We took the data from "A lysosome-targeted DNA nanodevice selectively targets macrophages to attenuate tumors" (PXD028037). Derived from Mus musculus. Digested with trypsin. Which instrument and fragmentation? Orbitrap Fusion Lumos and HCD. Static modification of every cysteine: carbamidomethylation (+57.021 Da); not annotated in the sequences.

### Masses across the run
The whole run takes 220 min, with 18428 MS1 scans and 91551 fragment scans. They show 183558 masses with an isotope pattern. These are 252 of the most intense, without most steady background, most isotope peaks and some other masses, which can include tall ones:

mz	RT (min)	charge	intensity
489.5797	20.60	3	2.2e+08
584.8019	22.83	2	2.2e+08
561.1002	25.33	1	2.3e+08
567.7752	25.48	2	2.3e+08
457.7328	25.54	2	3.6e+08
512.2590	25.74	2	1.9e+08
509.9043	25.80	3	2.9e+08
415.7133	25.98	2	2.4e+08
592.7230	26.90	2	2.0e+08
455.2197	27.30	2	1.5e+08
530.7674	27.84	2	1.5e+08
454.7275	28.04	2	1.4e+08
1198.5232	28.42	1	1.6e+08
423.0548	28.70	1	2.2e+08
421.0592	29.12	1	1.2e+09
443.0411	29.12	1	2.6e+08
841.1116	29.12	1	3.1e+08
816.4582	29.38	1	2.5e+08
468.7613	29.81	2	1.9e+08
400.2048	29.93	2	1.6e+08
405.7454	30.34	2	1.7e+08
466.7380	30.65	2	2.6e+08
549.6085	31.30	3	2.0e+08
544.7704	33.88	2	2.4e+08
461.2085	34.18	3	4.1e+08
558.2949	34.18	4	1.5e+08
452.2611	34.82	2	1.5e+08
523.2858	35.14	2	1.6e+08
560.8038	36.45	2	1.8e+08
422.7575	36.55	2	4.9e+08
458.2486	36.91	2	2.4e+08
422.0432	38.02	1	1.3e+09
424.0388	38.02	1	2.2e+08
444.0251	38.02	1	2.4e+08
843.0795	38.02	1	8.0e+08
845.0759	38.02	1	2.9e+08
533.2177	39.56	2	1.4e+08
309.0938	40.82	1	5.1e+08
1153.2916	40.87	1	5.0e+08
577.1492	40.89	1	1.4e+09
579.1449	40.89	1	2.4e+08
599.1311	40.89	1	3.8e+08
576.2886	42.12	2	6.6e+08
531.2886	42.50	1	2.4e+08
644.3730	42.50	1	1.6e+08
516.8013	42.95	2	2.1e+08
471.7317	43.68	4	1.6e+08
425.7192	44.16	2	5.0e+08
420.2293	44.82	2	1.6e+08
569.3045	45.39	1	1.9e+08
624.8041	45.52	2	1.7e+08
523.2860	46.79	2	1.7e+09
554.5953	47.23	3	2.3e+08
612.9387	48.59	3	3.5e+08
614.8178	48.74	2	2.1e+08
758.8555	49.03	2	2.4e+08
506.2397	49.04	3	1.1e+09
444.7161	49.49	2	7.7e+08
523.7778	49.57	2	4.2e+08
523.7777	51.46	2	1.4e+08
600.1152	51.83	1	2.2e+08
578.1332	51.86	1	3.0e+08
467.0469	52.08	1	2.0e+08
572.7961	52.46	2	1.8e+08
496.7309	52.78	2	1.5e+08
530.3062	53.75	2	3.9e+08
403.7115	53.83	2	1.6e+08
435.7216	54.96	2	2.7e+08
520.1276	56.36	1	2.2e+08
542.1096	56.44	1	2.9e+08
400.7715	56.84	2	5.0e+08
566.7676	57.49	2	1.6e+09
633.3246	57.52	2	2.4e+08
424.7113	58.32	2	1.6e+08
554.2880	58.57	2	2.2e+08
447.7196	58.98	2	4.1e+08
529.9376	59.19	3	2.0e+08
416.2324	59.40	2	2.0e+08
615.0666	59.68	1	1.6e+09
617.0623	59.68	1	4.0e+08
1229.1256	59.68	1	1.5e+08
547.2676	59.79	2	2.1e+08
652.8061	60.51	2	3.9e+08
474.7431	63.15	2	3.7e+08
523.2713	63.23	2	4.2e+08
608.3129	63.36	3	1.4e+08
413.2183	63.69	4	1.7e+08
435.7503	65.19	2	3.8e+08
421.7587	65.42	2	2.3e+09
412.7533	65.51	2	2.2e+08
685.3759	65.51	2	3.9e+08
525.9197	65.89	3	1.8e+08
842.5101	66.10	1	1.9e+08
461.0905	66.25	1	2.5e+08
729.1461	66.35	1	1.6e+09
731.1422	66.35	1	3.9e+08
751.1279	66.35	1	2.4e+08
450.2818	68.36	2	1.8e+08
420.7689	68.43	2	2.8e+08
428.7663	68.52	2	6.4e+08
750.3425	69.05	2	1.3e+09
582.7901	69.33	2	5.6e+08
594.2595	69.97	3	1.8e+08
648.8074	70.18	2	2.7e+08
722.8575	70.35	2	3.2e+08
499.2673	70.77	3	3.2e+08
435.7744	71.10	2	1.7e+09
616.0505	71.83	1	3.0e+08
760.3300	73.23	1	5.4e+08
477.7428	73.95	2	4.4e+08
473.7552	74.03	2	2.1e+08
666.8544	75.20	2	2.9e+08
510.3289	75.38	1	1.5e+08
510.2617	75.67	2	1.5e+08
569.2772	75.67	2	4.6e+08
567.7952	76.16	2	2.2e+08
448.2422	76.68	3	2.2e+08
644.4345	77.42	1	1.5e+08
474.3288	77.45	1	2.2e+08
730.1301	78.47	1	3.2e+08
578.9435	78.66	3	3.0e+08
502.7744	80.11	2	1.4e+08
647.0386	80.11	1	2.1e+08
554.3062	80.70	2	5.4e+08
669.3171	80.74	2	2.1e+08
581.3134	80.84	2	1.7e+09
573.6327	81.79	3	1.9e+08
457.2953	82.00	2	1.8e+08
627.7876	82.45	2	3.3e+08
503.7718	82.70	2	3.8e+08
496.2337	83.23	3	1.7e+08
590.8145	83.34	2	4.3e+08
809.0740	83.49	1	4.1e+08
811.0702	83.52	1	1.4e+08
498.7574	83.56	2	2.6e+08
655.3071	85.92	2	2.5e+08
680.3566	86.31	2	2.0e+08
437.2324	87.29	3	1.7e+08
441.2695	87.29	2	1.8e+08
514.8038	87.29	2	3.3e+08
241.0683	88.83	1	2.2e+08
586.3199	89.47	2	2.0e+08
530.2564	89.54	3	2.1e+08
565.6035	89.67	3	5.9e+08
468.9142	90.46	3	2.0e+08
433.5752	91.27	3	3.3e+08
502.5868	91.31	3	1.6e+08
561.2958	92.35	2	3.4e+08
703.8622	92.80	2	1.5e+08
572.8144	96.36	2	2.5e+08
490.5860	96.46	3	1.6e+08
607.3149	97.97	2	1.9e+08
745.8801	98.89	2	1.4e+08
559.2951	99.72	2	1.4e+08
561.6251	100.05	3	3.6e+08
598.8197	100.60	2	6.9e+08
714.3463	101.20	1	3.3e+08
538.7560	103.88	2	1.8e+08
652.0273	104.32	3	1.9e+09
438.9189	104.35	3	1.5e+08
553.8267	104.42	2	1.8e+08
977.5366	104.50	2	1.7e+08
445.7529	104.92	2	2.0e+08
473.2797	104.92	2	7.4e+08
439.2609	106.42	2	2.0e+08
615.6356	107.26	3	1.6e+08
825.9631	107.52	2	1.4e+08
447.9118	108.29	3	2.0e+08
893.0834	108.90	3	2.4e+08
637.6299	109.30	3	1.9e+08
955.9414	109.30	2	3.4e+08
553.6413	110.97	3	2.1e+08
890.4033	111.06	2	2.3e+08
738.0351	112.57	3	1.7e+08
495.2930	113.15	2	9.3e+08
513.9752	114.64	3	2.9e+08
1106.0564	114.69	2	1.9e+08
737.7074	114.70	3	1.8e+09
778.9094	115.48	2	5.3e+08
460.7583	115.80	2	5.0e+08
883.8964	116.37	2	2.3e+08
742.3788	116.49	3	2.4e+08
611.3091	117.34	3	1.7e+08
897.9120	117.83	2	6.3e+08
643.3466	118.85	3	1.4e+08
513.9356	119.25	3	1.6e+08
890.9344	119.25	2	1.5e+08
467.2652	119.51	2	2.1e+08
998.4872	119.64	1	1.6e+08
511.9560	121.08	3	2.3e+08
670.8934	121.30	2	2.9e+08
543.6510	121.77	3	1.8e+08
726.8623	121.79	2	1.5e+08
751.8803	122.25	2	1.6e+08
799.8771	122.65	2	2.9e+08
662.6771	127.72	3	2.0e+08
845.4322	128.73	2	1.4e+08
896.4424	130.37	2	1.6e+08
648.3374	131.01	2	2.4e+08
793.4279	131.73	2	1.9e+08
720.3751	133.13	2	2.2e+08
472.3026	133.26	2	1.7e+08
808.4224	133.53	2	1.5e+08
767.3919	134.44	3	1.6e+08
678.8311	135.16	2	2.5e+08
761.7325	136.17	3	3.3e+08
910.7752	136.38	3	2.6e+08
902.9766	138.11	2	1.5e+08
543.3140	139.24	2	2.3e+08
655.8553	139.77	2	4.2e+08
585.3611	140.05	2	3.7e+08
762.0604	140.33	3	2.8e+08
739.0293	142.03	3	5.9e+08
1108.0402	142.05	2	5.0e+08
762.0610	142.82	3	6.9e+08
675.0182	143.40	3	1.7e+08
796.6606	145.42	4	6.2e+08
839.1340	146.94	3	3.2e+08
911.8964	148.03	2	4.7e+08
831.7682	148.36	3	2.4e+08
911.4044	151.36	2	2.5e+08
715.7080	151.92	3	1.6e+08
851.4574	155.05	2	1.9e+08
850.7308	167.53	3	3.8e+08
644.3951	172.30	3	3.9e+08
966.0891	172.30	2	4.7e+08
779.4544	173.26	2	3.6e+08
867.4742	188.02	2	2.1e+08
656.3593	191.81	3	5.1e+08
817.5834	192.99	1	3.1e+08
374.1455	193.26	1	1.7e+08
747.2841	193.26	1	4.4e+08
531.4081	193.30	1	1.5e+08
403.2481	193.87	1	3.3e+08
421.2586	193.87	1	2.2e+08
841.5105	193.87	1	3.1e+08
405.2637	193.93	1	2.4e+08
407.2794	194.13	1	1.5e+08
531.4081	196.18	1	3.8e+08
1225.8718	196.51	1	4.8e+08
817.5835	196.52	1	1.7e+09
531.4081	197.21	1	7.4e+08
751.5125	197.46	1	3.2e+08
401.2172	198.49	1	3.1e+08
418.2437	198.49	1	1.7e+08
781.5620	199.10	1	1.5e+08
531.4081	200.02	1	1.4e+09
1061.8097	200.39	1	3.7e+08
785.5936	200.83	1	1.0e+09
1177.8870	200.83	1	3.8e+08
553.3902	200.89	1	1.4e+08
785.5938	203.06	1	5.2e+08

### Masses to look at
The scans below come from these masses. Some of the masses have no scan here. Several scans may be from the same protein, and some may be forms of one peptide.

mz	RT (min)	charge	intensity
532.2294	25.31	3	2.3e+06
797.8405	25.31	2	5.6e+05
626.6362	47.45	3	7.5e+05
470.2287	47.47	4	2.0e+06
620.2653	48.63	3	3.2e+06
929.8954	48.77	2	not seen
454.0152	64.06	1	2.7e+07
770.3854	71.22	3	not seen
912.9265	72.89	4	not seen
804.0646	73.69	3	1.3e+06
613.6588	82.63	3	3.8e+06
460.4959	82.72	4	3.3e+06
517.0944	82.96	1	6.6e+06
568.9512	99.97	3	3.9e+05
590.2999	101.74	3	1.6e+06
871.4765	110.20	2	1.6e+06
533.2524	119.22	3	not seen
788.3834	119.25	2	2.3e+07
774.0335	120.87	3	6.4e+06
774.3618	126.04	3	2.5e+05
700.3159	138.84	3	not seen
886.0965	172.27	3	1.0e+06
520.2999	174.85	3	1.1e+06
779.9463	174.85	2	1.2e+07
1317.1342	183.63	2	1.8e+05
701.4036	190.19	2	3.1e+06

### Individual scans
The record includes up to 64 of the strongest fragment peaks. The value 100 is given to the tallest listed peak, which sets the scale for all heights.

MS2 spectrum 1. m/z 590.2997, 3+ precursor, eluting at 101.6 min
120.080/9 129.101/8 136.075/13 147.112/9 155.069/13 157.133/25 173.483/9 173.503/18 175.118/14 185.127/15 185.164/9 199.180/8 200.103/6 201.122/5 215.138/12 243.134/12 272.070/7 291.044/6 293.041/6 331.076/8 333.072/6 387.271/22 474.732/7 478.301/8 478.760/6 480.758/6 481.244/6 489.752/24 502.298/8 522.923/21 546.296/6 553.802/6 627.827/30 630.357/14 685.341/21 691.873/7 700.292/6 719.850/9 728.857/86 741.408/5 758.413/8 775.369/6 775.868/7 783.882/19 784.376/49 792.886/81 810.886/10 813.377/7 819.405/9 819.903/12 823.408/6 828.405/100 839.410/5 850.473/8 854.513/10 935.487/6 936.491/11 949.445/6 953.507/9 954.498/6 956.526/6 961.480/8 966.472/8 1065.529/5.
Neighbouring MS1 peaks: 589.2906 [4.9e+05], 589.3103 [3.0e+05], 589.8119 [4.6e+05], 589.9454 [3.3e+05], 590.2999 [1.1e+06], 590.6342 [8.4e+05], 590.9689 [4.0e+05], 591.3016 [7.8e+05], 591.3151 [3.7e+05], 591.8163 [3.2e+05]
Matched peaks: 136.075 = imm(Y); 157.133 = a2; 175.118 = y1; 185.127 = b2; 200.103 = int(AQ); 387.271 = y3; 478.760 = y8^2+; 502.298 = y4; 630.357 = y5; 685.341 = y11^2+; 700.292 = b6; 719.850 = y12-18^2+; 728.857 = y12^2+; 758.413 = y6; 783.882 = y13-18^2+; 784.376 = y13-17^2+; 792.886 = y13^2+; 813.377 = b7; 819.405 = y14-18^2+; 819.903 = y14-18^2+ iso1; 828.405 = y14^2+; 956.526 = y8
Peptide: IAQSDYIPTQQDVLR with a sodium ion in place of a proton (+21.982 Da) (unlocalised) [probable]
From: Guanine nucleotide-binding protein G(i) subunit alpha-2 (Gnai2, P08752)

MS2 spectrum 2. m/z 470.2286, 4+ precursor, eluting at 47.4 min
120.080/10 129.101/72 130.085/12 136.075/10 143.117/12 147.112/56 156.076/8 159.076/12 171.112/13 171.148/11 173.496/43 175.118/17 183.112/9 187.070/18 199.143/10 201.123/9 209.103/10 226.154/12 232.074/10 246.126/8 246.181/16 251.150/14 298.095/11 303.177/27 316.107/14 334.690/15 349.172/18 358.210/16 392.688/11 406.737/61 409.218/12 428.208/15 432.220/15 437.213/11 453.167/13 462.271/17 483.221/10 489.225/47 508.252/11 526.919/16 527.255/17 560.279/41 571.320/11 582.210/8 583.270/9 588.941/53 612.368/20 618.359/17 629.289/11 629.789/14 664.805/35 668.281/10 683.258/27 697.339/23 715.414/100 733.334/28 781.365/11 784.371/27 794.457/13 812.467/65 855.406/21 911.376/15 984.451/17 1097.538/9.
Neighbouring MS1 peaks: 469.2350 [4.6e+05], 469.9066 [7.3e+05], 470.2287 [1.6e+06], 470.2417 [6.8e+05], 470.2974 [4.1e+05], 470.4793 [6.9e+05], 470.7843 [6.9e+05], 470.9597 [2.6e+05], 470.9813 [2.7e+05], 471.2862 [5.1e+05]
Matched peaks: 143.117 = a2; 171.112 = b2; 175.118 = y1; 303.177 = y2; 349.172 = y5^2+; 392.688 = y6^2+; 428.208 = y7^2+; 432.220 = y3; 437.213 = int(GELH); 489.225 = y12^3+; 526.919 = y13^3+; 527.255 = y13^3+ iso1; 560.279 = y4; 588.941 = y15^3+; 629.289 = y10^2+; 629.789 = y10^2+ iso1; 664.805 = y11^2+; 697.339 = y5; 733.334 = y12^2+; 781.365 = b7; 784.371 = y6; 855.406 = y7; 984.451 = y8; 1097.538 = y9
Peptide: IGELHACIEASHQEQR [confident]
From: Nuclear mitotic apparatus protein 1 (Numa1, E9Q7G0)
Probably co-isolated: KAVVVDITEHCH (3+, m/z 469.91): 156.076 = y1; 316.107 = y2; 453.167 = y3; 582.210 = y4; 612.368 = b6; 683.258 = y5

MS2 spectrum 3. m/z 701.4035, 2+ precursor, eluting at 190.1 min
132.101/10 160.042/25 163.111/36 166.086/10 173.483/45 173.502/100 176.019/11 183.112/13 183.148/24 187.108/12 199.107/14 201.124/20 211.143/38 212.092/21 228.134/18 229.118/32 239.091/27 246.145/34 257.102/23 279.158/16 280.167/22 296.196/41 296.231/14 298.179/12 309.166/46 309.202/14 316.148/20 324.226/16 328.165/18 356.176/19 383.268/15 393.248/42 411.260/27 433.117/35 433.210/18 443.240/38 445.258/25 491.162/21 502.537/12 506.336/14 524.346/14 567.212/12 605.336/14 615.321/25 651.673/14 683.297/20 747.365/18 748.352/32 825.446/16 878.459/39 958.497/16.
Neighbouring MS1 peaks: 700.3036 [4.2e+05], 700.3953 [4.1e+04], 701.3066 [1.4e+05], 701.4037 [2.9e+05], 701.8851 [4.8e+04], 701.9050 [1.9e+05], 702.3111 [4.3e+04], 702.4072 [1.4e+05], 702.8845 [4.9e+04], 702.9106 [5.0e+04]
Matched peaks: 132.101 = y1; 183.112 = b2-18; 201.124 = b2; 228.134 = y2-18; 229.118 = y2-17; 246.145 = y2; 296.196 = b3-18; 324.226 = int(LPL); 383.268 = a4; 393.248 = b4-18; 411.260 = b4; 433.210 = int(PTFS); 506.336 = b5-18; 524.346 = b5; 878.459 = y8
Peptide: ISLPLPTFSSLNL [probable]
From: Vimentin (Vim, P20152)

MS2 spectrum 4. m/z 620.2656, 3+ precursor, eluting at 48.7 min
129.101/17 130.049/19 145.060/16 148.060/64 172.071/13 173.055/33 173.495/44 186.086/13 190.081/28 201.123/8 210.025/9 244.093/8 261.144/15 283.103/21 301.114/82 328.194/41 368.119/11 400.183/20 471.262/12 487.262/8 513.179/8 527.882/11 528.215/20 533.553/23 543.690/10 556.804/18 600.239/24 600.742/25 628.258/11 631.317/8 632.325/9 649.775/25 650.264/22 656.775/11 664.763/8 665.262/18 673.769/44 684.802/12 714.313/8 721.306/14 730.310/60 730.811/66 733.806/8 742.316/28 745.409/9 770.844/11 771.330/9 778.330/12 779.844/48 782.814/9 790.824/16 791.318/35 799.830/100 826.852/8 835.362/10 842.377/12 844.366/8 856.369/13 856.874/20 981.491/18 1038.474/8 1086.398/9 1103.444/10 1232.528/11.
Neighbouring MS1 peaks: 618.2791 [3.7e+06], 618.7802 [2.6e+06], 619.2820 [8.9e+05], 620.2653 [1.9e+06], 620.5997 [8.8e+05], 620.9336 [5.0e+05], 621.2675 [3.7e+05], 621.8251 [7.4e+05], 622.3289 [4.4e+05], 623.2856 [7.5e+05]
Matched peaks: 130.049 = y1-18; 145.060 = a2; 148.060 = y1; 173.055 = b2; 186.086 = int(GQ); 261.144 = y2; 283.103 = b3-18; 301.114 = b3; 368.119 = int(HDD); 400.183 = b4; 628.258 = y5; 664.763 = y11-18^2+; 665.262 = y11-17^2+; 673.769 = y11^2+; 684.802 = b12^2+; 721.306 = y12-18^2+; 730.310 = y12^2+; 730.811 = y12^2+ iso1; 733.806 = b13-17^2+; 742.316 = b13^2+; 770.844 = y13-18^2+; 771.330 = y13-17^2+; 778.330 = b7; 779.844 = y13^2+; 790.824 = b14-18^2+; 791.318 = b14-17^2+; 799.830 = b14^2+; 835.362 = y14-17^2+; 856.369 = b15^2+; 856.874 = b15^2+ iso1
Peptide: DGQVINETSQHHDDLE and a sodium ion in place of a proton (+21.982 Da), position not fixed by the fragments [probable]
From: Vimentin (Vim, P20152)

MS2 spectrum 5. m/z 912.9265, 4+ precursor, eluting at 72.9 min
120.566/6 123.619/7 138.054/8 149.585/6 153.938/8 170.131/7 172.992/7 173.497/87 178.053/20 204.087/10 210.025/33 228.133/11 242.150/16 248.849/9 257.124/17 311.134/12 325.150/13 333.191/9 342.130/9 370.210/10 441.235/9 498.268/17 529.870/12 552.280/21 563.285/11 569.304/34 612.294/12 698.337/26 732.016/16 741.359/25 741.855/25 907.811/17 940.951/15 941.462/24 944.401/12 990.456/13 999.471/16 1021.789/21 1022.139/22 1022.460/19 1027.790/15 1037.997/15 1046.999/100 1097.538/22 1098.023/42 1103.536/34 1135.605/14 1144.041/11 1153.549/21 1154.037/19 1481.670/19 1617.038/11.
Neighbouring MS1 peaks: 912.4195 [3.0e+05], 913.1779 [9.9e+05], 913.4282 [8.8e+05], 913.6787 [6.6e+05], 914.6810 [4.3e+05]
Matched peaks: 242.150 = b3; 342.130 = int(PDE); 370.210 = b4; 498.268 = b5; 552.280 = y12^2+; 563.285 = y6; 569.304 = b6; 612.294 = y13-17^2+; 698.337 = y22^3+; 732.016 = y23^3+; 741.359 = y16^2+; 741.855 = y16^2+ iso1; 940.951 = y20^2+; 1037.997 = y22-18^2+; 1046.999 = y22^2+; 1097.538 = y23^2+; 1103.536 = y12
Peptide: AAVQQAPDESQMAQTPDGTQLPSGHPSPATSQGSGSK [probable]
From: 5-aminolevulinate synthase, non-specific, mitochondrial (Alas1, Q8VC19)

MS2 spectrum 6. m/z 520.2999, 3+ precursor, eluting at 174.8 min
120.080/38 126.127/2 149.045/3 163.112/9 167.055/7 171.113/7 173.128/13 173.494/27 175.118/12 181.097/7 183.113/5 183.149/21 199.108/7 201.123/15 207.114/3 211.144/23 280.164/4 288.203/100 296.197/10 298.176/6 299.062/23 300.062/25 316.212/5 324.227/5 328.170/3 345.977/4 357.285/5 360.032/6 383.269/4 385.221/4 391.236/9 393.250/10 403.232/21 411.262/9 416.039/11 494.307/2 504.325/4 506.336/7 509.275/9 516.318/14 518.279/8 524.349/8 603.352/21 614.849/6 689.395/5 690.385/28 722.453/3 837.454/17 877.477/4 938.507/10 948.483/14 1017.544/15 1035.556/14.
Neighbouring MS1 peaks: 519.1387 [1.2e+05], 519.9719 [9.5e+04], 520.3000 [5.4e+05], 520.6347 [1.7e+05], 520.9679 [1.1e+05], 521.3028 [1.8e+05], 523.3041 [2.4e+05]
Relative to scan 3, this peptide measures about 157.09 Da heavier. Recurring here: scan 3's b2, b4 and b5. Moved by the same mass: that scan's y2 to 403.232 (y3 here), y8 to 1035.556 (y9 here).
Matched peaks: 120.080 = imm(F); 171.113 = int(PT-28); 173.128 = a2; 175.118 = y1; 181.097 = int(PT-18); 183.113 = b2-18; 183.149 = int(LP-28); 199.108 = int(PT); 201.123 = b2; 211.144 = int(LP); 288.203 = y2; 296.197 = b3-18; 298.176 = int(SLP); 383.269 = a4; 385.221 = y3-18; 393.250 = b4-18; 403.232 = y3; 411.262 = b4; 506.336 = b5-18; 509.275 = y9-18^2+; 516.318 = y4; 518.279 = y9^2+; 524.349 = b5; 603.352 = y5; 614.849 = y11-17^2+; 690.385 = y6; 722.453 = b7; 837.454 = y7; 938.507 = y8; 1017.544 = y9-18; 1035.556 = y9
Peptide: ISLPLPTFSSLN[Deamidated]LR [confident]
From: Vimentin (Vim, P20152)

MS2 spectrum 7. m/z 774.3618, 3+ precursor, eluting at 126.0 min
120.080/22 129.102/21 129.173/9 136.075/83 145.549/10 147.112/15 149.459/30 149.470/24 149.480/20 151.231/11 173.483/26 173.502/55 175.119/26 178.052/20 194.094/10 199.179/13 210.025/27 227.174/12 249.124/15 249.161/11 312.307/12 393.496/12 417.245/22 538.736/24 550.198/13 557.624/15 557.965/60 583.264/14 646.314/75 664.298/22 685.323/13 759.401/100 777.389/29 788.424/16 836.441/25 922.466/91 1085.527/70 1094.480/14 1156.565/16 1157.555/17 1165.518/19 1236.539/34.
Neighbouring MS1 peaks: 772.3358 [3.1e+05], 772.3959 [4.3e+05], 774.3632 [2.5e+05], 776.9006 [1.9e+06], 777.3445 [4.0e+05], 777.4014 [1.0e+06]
Matched peaks: 136.075 = imm(Y); 175.119 = y1; 417.245 = y3; 538.736 = b9-18^2+; 583.264 = b10^2+; 646.314 = y5; 664.298 = b5; 759.401 = y6; 777.389 = b6; 922.466 = y7; 1085.527 = y8; 1094.480 = b9; 1156.565 = y9; 1165.518 = b10; 1236.539 = b11
Peptide: SREYQLN[Deamidated]DSAAYYLNDLER [probable]
From: Guanine nucleotide-binding protein G(i) subunit alpha-2 (Gnai2, P08752)

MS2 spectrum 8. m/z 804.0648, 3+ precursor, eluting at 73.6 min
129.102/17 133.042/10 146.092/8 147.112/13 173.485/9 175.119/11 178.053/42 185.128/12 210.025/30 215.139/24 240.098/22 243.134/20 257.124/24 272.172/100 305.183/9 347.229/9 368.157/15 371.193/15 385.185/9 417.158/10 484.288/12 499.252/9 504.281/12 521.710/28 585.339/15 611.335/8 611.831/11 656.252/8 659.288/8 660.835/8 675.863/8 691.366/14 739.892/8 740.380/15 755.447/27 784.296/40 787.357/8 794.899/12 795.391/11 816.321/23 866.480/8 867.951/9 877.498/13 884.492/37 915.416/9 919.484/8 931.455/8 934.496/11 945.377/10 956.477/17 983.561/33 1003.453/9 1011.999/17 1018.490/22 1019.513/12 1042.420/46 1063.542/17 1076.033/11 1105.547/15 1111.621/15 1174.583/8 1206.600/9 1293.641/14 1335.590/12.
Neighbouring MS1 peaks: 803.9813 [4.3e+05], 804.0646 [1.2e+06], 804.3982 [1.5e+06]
Matched peaks: 129.102 = y1-18; 133.042 = imm(C(cam)); 147.112 = y1; 215.139 = a2; 243.134 = b2; 347.229 = y3; 371.193 = b3; 385.185 = int(QQQ); 417.158 = int(QQC); 484.288 = y4; 499.252 = b4; 585.339 = y5; 611.335 = y11-18^2+; 611.831 = y11-17^2+; 659.288 = b5; 675.863 = y12-17^2+; 739.892 = y13-17^2+; 755.447 = y7; 787.357 = b6; 866.480 = y8-18; 867.951 = y15-17^2+; 884.492 = y8; 915.416 = b7; 956.477 = y16^2+; 983.561 = y9; 1011.999 = y17-17^2+; 1076.033 = y18-17^2+; 1111.621 = y10
Peptide: LEQQCQQQQQQVEGLTHSLK [confident]
From: Nuclear mitotic apparatus protein 1 (Numa1, E9Q7G0)

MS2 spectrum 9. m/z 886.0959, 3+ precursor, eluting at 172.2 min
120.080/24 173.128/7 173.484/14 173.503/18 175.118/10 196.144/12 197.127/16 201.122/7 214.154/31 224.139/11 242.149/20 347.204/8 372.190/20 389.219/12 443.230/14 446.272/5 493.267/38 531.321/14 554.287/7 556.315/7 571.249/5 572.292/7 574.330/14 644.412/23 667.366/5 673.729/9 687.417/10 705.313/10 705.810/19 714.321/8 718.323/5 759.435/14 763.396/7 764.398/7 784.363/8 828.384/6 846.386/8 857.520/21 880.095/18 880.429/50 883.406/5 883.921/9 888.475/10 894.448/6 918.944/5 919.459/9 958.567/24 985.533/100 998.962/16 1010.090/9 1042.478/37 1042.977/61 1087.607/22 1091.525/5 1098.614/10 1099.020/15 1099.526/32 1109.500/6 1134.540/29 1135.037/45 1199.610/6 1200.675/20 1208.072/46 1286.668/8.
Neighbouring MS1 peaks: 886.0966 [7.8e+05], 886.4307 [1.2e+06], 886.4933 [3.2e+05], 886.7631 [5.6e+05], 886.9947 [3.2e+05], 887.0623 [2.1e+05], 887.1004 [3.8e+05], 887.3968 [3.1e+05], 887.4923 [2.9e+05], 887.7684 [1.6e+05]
Matched peaks: 120.080 = imm(F); 173.128 = int(LS-28); 175.118 = y1; 201.122 = int(LS); 214.154 = a2; 224.139 = b2-18; 242.149 = b2; 372.190 = b3-17; 389.219 = b3; 443.230 = b4-17; 493.267 = y9^2+; 531.321 = y5; 556.315 = b5-17; 644.412 = y6; 759.435 = y7; 880.095 = precursor-18^3+; 880.429 = precursor-17^3+; 888.475 = y8; 918.944 = y17^2+; 985.533 = y9; 998.962 = y18^2+; 1042.478 = y19^2+; 1042.977 = y19^2+ iso1; 1091.525 = b10; 1098.614 = y10; 1099.020 = y20^2+; 1099.526 = y20^2+ iso1; 1134.540 = y21^2+; 1135.037 = y21^2+ iso1; 1208.072 = y22^2+; 1286.668 = y12
Peptide: QLFALSCAAEEQGMLPEDLSGVIR with a sodium ion in place of a proton (+21.982 Da) (unlocalised) [probable]
From: Guanine nucleotide-binding protein G(i) subunit alpha-2 (Gnai2, P08752)

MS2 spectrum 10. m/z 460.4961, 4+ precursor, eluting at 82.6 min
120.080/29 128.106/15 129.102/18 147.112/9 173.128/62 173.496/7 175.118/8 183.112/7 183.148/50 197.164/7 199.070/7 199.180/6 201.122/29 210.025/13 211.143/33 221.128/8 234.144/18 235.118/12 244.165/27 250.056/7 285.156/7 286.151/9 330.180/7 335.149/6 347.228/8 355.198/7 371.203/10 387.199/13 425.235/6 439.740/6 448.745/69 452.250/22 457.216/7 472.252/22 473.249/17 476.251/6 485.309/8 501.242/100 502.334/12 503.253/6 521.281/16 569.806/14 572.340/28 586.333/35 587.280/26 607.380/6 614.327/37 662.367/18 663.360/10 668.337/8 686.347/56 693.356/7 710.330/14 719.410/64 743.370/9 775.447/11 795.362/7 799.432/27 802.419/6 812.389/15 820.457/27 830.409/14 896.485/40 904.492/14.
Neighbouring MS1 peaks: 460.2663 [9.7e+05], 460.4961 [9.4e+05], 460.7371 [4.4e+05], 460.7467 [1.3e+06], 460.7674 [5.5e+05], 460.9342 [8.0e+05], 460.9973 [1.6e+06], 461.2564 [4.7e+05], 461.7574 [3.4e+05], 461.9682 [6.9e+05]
Matched peaks: 129.102 = y1-18; 147.112 = y1; 234.144 = y2; 286.151 = b2; 371.203 = y3; 387.199 = b3; 439.740 = y8-18^2+; 448.745 = y8^2+; 472.252 = y4; 473.249 = a4; 501.242 = b4; 586.333 = a5; 587.280 = y5; 614.327 = b5; 668.337 = y6-18; 686.347 = y6; 743.370 = b6; 799.432 = y7; 812.389 = b7-18; 830.409 = b7; 896.485 = y8
Peptide: RETNLESLPLVDTHSK [confident]
From: Vimentin (Vim, P20152)

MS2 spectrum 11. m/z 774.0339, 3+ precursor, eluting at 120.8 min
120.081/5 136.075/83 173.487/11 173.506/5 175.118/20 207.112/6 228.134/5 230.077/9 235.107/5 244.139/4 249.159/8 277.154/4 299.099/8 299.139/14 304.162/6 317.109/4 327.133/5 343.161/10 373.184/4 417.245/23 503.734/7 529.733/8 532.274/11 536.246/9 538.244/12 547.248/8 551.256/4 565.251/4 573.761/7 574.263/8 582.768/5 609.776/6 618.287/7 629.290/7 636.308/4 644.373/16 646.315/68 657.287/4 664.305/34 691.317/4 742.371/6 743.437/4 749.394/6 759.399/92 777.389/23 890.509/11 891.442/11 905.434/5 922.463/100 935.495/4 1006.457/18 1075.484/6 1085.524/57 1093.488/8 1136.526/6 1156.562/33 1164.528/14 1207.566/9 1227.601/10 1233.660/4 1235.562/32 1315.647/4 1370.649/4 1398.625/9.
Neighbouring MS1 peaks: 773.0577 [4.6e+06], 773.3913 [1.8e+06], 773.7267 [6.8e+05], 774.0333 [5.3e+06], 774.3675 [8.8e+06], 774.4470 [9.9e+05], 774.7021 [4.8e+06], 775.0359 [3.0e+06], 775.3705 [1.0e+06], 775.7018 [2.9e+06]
Relative to scan 7, the neutral mass is about 0.98 Da lighter. Recurring here: that scan's b6, y1, y3, y5, y6, y7, y8 and y9. Shifted by that mass, divided by the ion's charge: that scan's b9 to 1093.488, b10 to 1164.528, b10^2+ to 582.768, b11 to 1235.562.
Matched peaks: 136.075 = imm(Y); 175.118 = y1; 207.112 = int(AY-28); 228.134 = int(LN); 230.077 = int(ND); 235.107 = int(AY); 244.139 = b2; 249.159 = int(YL-28); 277.154 = int(YL); 299.099 = int(NDS-18); 299.139 = int(YY-28); 304.162 = y2; 317.109 = int(NDS); 327.133 = int(YY); 343.161 = int(LND); 373.184 = b3; 417.245 = y3; 503.734 = b8^2+; 532.274 = y4; 536.246 = b4; 538.244 = b9-18^2+; 547.248 = b9^2+; 573.761 = b10-18^2+; 574.263 = b10-18^2+ iso1; 582.768 = b10^2+; 609.776 = b11-17^2+; 618.287 = b11^2+; 629.290 = y5-17; 636.308 = a5; 646.315 = y5; 664.305 = b5; 742.371 = y6-17; 749.394 = a6; 759.399 = y6; 777.389 = b6; 905.434 = y7-17; 922.463 = y7; 1006.457 = b8; 1075.484 = b9-18; 1085.524 = y8; 1093.488 = b9; 1136.526 = a10; 1156.562 = y9; 1164.528 = b10; 1207.566 = a11; 1227.601 = y10; 1235.562 = b11; 1398.625 = b12
Peptide: SREYQLNDSAAYYLNDLER [confident]
From: Guanine nucleotide-binding protein G(i) subunit alpha-2 (Gnai2, P08752)

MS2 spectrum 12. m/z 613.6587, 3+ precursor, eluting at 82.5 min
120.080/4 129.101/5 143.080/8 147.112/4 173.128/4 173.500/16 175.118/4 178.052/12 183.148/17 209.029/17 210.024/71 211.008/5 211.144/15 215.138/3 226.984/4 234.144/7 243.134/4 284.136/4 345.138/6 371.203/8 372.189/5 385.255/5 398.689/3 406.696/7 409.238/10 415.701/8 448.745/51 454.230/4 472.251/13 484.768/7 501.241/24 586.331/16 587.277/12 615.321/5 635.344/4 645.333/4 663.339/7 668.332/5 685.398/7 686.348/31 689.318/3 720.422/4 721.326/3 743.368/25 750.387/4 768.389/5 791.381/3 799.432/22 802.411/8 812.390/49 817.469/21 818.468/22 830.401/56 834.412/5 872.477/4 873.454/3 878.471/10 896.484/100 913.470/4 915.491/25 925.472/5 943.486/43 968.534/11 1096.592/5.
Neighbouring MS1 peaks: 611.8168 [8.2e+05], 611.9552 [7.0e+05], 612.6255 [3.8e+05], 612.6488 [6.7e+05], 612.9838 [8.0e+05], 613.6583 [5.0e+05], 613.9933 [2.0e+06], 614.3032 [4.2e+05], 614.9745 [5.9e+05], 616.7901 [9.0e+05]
The same neutral mass as scan 10, at another charge and at about the same time. Shared peaks include that scan's y2, y3, y4, y5, y6, y7, y8 and y8^2+.
Matched peaks: 129.101 = y1-18; 147.112 = y1; 183.148 = int(LP-28); 211.144 = int(LP); 215.138 = int(LE-28); 234.144 = y2; 243.134 = int(LE); 345.138 = int(ETN); 371.203 = y3; 372.189 = b6^2+; 406.696 = b7-18^2+; 415.701 = b7^2+; 448.745 = y8^2+; 472.251 = y4; 501.241 = b4; 587.277 = y5; 668.332 = y6-18; 686.348 = y6; 743.368 = b6; 799.432 = y7; 812.390 = b7-18; 830.401 = b7; 878.471 = y8-18; 896.484 = y8; 915.491 = a8; 925.472 = b8-18; 943.486 = b8; 1096.592 = y10
Peptide: RETNLESLPLVDTHSK [confident]
From: Vimentin (Vim, P20152)

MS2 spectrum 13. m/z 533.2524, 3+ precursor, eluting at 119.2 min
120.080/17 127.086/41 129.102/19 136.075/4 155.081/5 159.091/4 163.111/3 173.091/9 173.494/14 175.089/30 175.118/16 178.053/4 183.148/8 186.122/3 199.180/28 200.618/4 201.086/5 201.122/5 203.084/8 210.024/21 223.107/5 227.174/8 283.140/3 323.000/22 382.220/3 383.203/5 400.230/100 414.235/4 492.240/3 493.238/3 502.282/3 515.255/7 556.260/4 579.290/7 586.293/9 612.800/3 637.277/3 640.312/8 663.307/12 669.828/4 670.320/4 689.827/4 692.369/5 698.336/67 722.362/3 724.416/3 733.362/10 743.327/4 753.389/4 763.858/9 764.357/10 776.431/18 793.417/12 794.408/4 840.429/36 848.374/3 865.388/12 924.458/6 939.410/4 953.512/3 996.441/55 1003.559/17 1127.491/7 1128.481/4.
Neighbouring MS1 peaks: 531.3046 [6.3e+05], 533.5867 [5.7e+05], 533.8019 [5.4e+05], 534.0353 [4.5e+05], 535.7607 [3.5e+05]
Matched peaks: 120.080 = imm(F); 175.089 = a2; 175.118 = y1; 200.618 = y3^2+; 203.084 = b2; 382.220 = y3-18; 383.203 = y3-17; 400.230 = y3; 492.240 = y8^2+; 515.255 = y4; 556.260 = y9^2+; 586.293 = y5; 612.800 = y10^2+; 669.828 = y11^2+; 689.827 = y12-17^2+; 698.336 = y12^2+; 733.362 = y6; 763.858 = y13^2+; 764.357 = y13^2+ iso1; 848.374 = b8-17; 865.388 = b8
Peptide: AMGNLQIDFADPQR plus a sodium ion in place of a proton (+21.982 Da), site not determined [probable]
From: Guanine nucleotide-binding protein G(i) subunit alpha-2 (Gnai2, P08752)

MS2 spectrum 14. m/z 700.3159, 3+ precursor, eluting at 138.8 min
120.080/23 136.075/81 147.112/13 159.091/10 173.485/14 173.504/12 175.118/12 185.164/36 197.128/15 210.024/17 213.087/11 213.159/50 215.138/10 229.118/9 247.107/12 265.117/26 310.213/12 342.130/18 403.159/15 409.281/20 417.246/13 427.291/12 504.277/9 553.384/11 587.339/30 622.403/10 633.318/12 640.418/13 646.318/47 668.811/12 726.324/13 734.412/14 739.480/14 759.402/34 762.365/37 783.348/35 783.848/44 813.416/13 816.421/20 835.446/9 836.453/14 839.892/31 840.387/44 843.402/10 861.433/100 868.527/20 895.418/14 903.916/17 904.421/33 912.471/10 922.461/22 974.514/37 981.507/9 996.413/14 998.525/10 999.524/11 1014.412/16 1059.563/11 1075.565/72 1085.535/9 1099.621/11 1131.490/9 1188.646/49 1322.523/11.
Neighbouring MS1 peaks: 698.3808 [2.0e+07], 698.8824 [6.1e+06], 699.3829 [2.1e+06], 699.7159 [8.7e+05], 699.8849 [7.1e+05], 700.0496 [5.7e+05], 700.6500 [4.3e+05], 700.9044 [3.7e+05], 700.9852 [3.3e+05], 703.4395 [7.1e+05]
Against scan 11, the neutral mass is about 221.15 Da lighter. Shared peaks include that scan's y1, y3, y5, y6, y7 and y8. Shifted by that mass: that scan's b11 to 1014.412 (b9 here).
Matched peaks: 136.075 = imm(Y); 175.118 = y1; 265.117 = a2; 403.159 = b3-18; 417.246 = y3; 646.318 = y5; 726.324 = y12^2+; 759.402 = y6; 783.348 = y13^2+; 783.848 = y13^2+ iso1; 839.892 = y14^2+; 840.387 = y14^2+ iso1; 895.418 = y15-17^2+; 903.916 = y15^2+; 904.421 = y15^2+ iso1; 922.461 = y7; 996.413 = b9-18; 1014.412 = b9; 1085.535 = y8; 1322.523 = b11-18
Peptide: EYQLNDSAAYYLNDLER and a sodium ion in place of a proton (+21.982 Da), position not fixed by the fragments [probable]
From: Guanine nucleotide-binding protein G(i) subunit alpha-2 (Gnai2, P08752)

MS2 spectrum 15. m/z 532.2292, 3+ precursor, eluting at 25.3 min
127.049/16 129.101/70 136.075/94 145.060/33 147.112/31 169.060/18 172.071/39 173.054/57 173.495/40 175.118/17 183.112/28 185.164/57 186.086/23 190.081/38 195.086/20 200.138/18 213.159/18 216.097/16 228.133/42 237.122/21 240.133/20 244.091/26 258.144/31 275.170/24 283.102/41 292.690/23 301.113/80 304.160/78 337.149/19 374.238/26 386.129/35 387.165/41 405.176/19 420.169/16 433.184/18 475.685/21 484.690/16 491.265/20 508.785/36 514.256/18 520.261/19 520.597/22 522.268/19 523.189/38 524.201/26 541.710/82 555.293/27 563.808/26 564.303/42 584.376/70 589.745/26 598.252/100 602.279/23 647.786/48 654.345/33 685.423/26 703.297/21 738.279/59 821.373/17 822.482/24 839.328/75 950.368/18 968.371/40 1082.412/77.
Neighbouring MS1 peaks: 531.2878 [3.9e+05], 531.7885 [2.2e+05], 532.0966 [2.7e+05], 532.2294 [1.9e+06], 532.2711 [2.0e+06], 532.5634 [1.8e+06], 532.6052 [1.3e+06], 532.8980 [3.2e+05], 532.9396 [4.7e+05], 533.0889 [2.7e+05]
Against scan 4, the neutral mass is about 264.11 Da lighter. Shared peaks include scan 4's b2 and b3. Moved by the same mass, divided by the ion's charge: that scan's y11^2+ to 541.710 (y9^2+ here), y12^2+ to 598.252 (y10^2+ here), y13^2+ to 647.786 (y11^2+ here).
Matched peaks: 145.060 = a2; 173.054 = b2; 283.102 = b3-18; 301.113 = b3; 386.129 = y3; 420.169 = y7^2+; 475.685 = y8-18^2+; 484.690 = y8^2+; 523.189 = y4; 541.710 = y9^2+; 598.252 = y10^2+; 647.786 = y11^2+; 703.297 = y12-17^2+; 738.279 = y6; 839.328 = y7; 950.368 = y8-18; 968.371 = y8; 1082.412 = y9
Peptide: DGQVINETSQHHDD [confident]
From: Vimentin (Vim, P20152)

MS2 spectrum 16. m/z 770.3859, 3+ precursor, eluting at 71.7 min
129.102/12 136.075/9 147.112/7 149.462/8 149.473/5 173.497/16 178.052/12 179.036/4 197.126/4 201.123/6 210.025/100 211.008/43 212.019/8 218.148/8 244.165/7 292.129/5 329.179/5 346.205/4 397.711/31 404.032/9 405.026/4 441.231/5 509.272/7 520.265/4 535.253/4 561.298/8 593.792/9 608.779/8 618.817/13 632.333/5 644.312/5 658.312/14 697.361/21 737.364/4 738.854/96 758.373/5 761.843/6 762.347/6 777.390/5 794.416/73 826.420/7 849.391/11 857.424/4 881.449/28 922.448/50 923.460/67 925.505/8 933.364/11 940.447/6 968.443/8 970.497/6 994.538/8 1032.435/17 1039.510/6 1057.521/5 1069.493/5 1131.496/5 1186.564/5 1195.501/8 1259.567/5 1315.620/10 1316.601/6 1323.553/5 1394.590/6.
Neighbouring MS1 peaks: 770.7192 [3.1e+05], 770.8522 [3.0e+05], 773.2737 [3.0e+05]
Matched peaks: 129.102 = y1-18; 136.075 = imm(Y); 147.112 = y1; 197.126 = b2; 397.711 = y7^2+; 441.231 = y8^2+; 520.265 = b10-18^2+; 593.792 = b11^2+; 658.312 = b12^2+; 697.361 = y6; 737.364 = y20^3+; 758.373 = b14^2+; 777.390 = y14^2+; 794.416 = y7; 857.424 = b8; 881.449 = y8; 970.497 = b9; 994.538 = y9; 1039.510 = b10-18; 1057.521 = b10; 1186.564 = b11; 1315.620 = b12
Peptide: VPYTHASTLSEELSPPSHQTK [confident]
From: Nuclear mitotic apparatus protein 1 (Numa1, E9Q7G0)

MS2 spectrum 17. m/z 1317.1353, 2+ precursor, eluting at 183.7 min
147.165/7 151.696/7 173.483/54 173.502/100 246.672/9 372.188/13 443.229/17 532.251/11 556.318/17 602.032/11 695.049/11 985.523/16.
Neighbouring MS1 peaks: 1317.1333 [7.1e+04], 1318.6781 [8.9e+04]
Matched peaks: 372.188 = b3; 443.229 = b4; 556.318 = b5; 985.523 = y9
Peptide: [Gln->pyro-Glu]-QLFALSCAAEEQGM[Oxidation]LPEDLSGVIR [possible]
From: Guanine nucleotide-binding protein G(i) subunit alpha-2 (Gnai2, P08752), if the peptide is right

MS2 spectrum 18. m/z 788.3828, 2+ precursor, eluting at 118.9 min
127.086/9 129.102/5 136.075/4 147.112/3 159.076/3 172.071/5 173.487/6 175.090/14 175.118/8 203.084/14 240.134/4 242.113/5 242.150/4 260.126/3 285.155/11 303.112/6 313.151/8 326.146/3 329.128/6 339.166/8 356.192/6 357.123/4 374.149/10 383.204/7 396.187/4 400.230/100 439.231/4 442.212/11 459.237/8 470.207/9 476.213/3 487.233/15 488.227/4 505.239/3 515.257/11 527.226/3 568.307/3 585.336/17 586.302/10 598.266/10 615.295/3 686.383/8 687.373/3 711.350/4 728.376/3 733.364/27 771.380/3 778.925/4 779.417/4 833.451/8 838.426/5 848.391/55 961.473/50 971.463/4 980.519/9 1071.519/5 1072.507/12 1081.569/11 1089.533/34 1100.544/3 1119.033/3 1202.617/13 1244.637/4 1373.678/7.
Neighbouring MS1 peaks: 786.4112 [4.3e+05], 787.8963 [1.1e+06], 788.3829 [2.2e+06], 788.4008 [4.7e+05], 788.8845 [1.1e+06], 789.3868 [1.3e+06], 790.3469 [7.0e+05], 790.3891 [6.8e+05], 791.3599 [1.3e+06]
Compared with scan 13, this peptide measures about 21.98 Da lighter. Recurring here: that scan's b2, y1, y3, y4 and y6.
Matched peaks: 172.071 = int(GN); 175.090 = a2; 175.118 = y1; 203.084 = b2; 242.150 = int(LQ); 285.155 = int(GNL); 303.112 = int(MGN); 356.192 = int(NLQ); 357.123 = b4-17; 374.149 = b4; 383.204 = y3-17; 400.230 = y3; 459.237 = a5; 470.207 = b5-17; 487.233 = b5; 515.257 = y4; 598.266 = b6-17; 615.295 = b6; 711.350 = b7-17; 728.376 = b7; 733.364 = y6; 848.391 = y7; 961.473 = y8; 1071.519 = y9-18; 1072.507 = y9-17; 1089.533 = y9; 1202.617 = y10; 1373.678 = y12
Peptide: AMGNLQIDFADPQR [confident]
From: Guanine nucleotide-binding protein G(i) subunit alpha-2 (Gnai2, P08752)
Probably co-isolated: TGTAYTFFTPNNIK (2+, m/z 787.90): 147.112 = y1; 159.076 = b2; 260.126 = b3; 585.336 = y5; 686.383 = y6; 833.451 = y7; 980.519 = y8; 1081.569 = y9; 1244.637 = y10

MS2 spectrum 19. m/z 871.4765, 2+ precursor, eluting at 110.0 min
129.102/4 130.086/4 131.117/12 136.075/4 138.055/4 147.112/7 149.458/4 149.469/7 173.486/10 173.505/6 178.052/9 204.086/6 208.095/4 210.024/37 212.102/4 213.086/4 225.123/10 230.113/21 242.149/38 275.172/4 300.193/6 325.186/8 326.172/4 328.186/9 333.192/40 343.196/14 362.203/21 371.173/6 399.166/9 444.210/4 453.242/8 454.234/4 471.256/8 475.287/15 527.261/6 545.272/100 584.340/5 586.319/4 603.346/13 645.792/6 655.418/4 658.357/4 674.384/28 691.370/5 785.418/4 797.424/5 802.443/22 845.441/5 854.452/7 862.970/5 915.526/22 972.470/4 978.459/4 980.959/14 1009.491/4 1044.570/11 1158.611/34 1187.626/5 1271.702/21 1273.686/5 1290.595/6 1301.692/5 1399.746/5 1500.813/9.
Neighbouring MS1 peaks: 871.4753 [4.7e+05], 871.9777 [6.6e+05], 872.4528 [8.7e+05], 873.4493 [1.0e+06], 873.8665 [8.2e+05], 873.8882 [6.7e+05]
Matched peaks: 129.102 = y1-18; 130.086 = y1-17; 147.112 = y1; 212.102 = int(QT-18); 225.123 = b2-17; 230.113 = int(QT); 242.149 = b2; 275.172 = y2; 325.186 = b3-18; 326.172 = b3-17; 343.196 = b3; 362.203 = y3; 453.242 = b4-18; 454.234 = b4-17; 471.256 = b4; 475.287 = y4; 584.340 = b5; 586.319 = y5-17; 603.346 = y5; 674.384 = y6; 691.370 = y12-18^2+; 785.418 = y7-17; 802.443 = y7; 862.970 = precursor-17^2+; 915.526 = y8; 1044.570 = y9; 1158.611 = y10; 1271.702 = y11; 1399.746 = y12; 1500.813 = y13
Peptide: LQTQLNELQAQLSQK [confident]
From: Nuclear mitotic apparatus protein 1 (Numa1, E9Q7G0)

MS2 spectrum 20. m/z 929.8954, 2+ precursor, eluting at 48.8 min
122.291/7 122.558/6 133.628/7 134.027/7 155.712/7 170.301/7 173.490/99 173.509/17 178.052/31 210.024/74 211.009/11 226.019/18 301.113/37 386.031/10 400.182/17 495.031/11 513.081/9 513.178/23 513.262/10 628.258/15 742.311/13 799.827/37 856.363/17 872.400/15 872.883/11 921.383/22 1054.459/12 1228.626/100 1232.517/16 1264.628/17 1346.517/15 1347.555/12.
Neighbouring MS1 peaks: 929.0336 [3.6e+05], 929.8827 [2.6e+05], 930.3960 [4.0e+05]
Matched peaks: 301.113 = b3; 400.182 = b4; 513.178 = y4; 513.262 = b5; 742.311 = b13^2+; 799.827 = b14^2+; 856.363 = b15^2+; 921.383 = precursor-17^2+; 1346.517 = y11
Peptide: DGQVINETSQHHDDLE + a sodium ion in place of a proton (+21.982 Da) (site open) [possible]
From: Vimentin (Vim, P20152), if the peptide is right

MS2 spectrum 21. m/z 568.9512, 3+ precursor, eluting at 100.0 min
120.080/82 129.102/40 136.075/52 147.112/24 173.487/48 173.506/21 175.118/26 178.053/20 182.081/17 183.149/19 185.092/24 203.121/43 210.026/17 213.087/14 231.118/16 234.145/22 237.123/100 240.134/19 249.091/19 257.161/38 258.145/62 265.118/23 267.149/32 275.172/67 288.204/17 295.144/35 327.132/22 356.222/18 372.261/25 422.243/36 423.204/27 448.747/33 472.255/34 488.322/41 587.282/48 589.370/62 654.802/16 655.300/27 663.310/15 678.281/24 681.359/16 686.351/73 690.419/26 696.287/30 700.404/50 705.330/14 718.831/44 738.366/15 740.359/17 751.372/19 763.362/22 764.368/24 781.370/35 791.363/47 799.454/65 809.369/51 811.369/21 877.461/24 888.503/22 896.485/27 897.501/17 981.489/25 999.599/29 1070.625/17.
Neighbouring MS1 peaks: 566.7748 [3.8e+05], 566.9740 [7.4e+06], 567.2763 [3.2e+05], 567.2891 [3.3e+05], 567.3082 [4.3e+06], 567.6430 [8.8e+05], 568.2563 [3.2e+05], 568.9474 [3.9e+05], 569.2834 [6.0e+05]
Compared with scan 12, this peptide measures about 134.12 Da lighter. The peaks in common include that scan's y1, y2, y4, y5, y6, y8 and y8^2+. Moved by the same mass: scan 12's b7 to 696.287 (b6 here), b8 to 809.369 (b7 here).
Matched peaks: 129.102 = y1-18; 147.112 = y1; 213.087 = b2-18; 234.145 = y2; 327.132 = b3-18; 448.747 = y8^2+; 472.255 = y4; 587.282 = y5; 678.281 = b6-18; 686.351 = y6; 696.287 = b6; 781.370 = a7; 791.363 = b7-18; 809.369 = b7; 896.485 = y8
Peptide: ETNLESLPLVDTHSK and a sodium ion in place of a proton (+21.982 Da), position not fixed by the fragments [probable]
From: Vimentin (Vim, P20152)

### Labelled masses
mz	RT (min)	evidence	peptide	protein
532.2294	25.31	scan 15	DGQVINETSQHHDD	Vim
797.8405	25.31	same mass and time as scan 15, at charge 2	DGQVINETSQHHDD	Vim
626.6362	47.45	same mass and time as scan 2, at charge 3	IGELHACIEASHQEQR	Numa1
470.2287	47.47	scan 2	IGELHACIEASHQEQR	Numa1
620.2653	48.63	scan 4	DGQVINETSQHHDDLE with a sodium ion in place of a proton (+21.982 Da) (unlocalised)	Vim
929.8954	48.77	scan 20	DGQVINETSQHHDDLE, carrying a sodium ion in place of a proton (+21.982 Da) at an undetermined site (only a guess)	Vim, if the peptide is right
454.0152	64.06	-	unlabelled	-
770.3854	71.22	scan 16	VPYTHASTLSEELSPPSHQTK	Numa1
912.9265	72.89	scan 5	AAVQQAPDESQMAQTPDGTQLPSGHPSPATSQGSGSK	Alas1
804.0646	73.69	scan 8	LEQQCQQQQQQVEGLTHSLK	Numa1
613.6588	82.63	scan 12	RETNLESLPLVDTHSK	Vim
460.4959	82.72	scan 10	RETNLESLPLVDTHSK	Vim
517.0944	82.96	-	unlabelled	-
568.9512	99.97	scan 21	ETNLESLPLVDTHSK plus a sodium ion in place of a proton (+21.982 Da), site not determined	Vim
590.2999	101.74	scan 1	IAQSDYIPTQQDVLR + a sodium ion in place of a proton (+21.982 Da) (site open)	Gnai2
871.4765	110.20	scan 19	LQTQLNELQAQLSQK	Numa1
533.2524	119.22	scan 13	AMGNLQIDFADPQR with a sodium ion in place of a proton (+21.982 Da); the site is not settled	Gnai2
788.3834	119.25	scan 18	AMGNLQIDFADPQR	Gnai2
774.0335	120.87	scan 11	SREYQLNDSAAYYLNDLER	Gnai2
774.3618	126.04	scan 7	SREYQLN[Deamidated]DSAAYYLNDLER	Gnai2
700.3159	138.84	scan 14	EYQLNDSAAYYLNDLER plus a sodium ion in place of a proton (+21.982 Da), site not determined	Gnai2
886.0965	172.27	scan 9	QLFALSCAAEEQGMLPEDLSGVIR with a sodium ion in place of a proton (+21.982 Da) (unlocalised)	Gnai2
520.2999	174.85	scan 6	ISLPLPTFSSLN[Deamidated]LR	Vim
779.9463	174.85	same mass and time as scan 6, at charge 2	ISLPLPTFSSLN[Deamidated]LR	Vim
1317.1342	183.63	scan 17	[Gln->pyro-Glu]-QLFALSCAAEEQGM[Oxidation]LPEDLSGVIR (uncertain)	Gnai2, if the peptide is right
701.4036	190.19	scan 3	ISLPLPTFSSLNL	Vim

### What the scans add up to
- Scans 1, 7, 9, 11, 13, 14 and 18: 5 peptides of Guanine nucleotide-binding protein G(i) subunit alpha-2 (Gnai2, P08752). These scans cover residues 87-100, 106-129 and 144-177 of its 355 residues. Scan 17 may belong here too.
- Scans 2, 8, 16 and 19: 4 peptides of Nuclear mitotic apparatus protein 1 (Numa1, E9Q7G0). These scans cover residues 154-174, 646-661, 1128-1147 and 1571-1585 of its 2094 residues.
- Scans 3, 4, 6, 10, 12, 15 and 21: 6 peptides of Vimentin (Vim, P20152). These scans cover residues 411-439 and 451-466 of its 466 residues. Scan 20 may belong here too.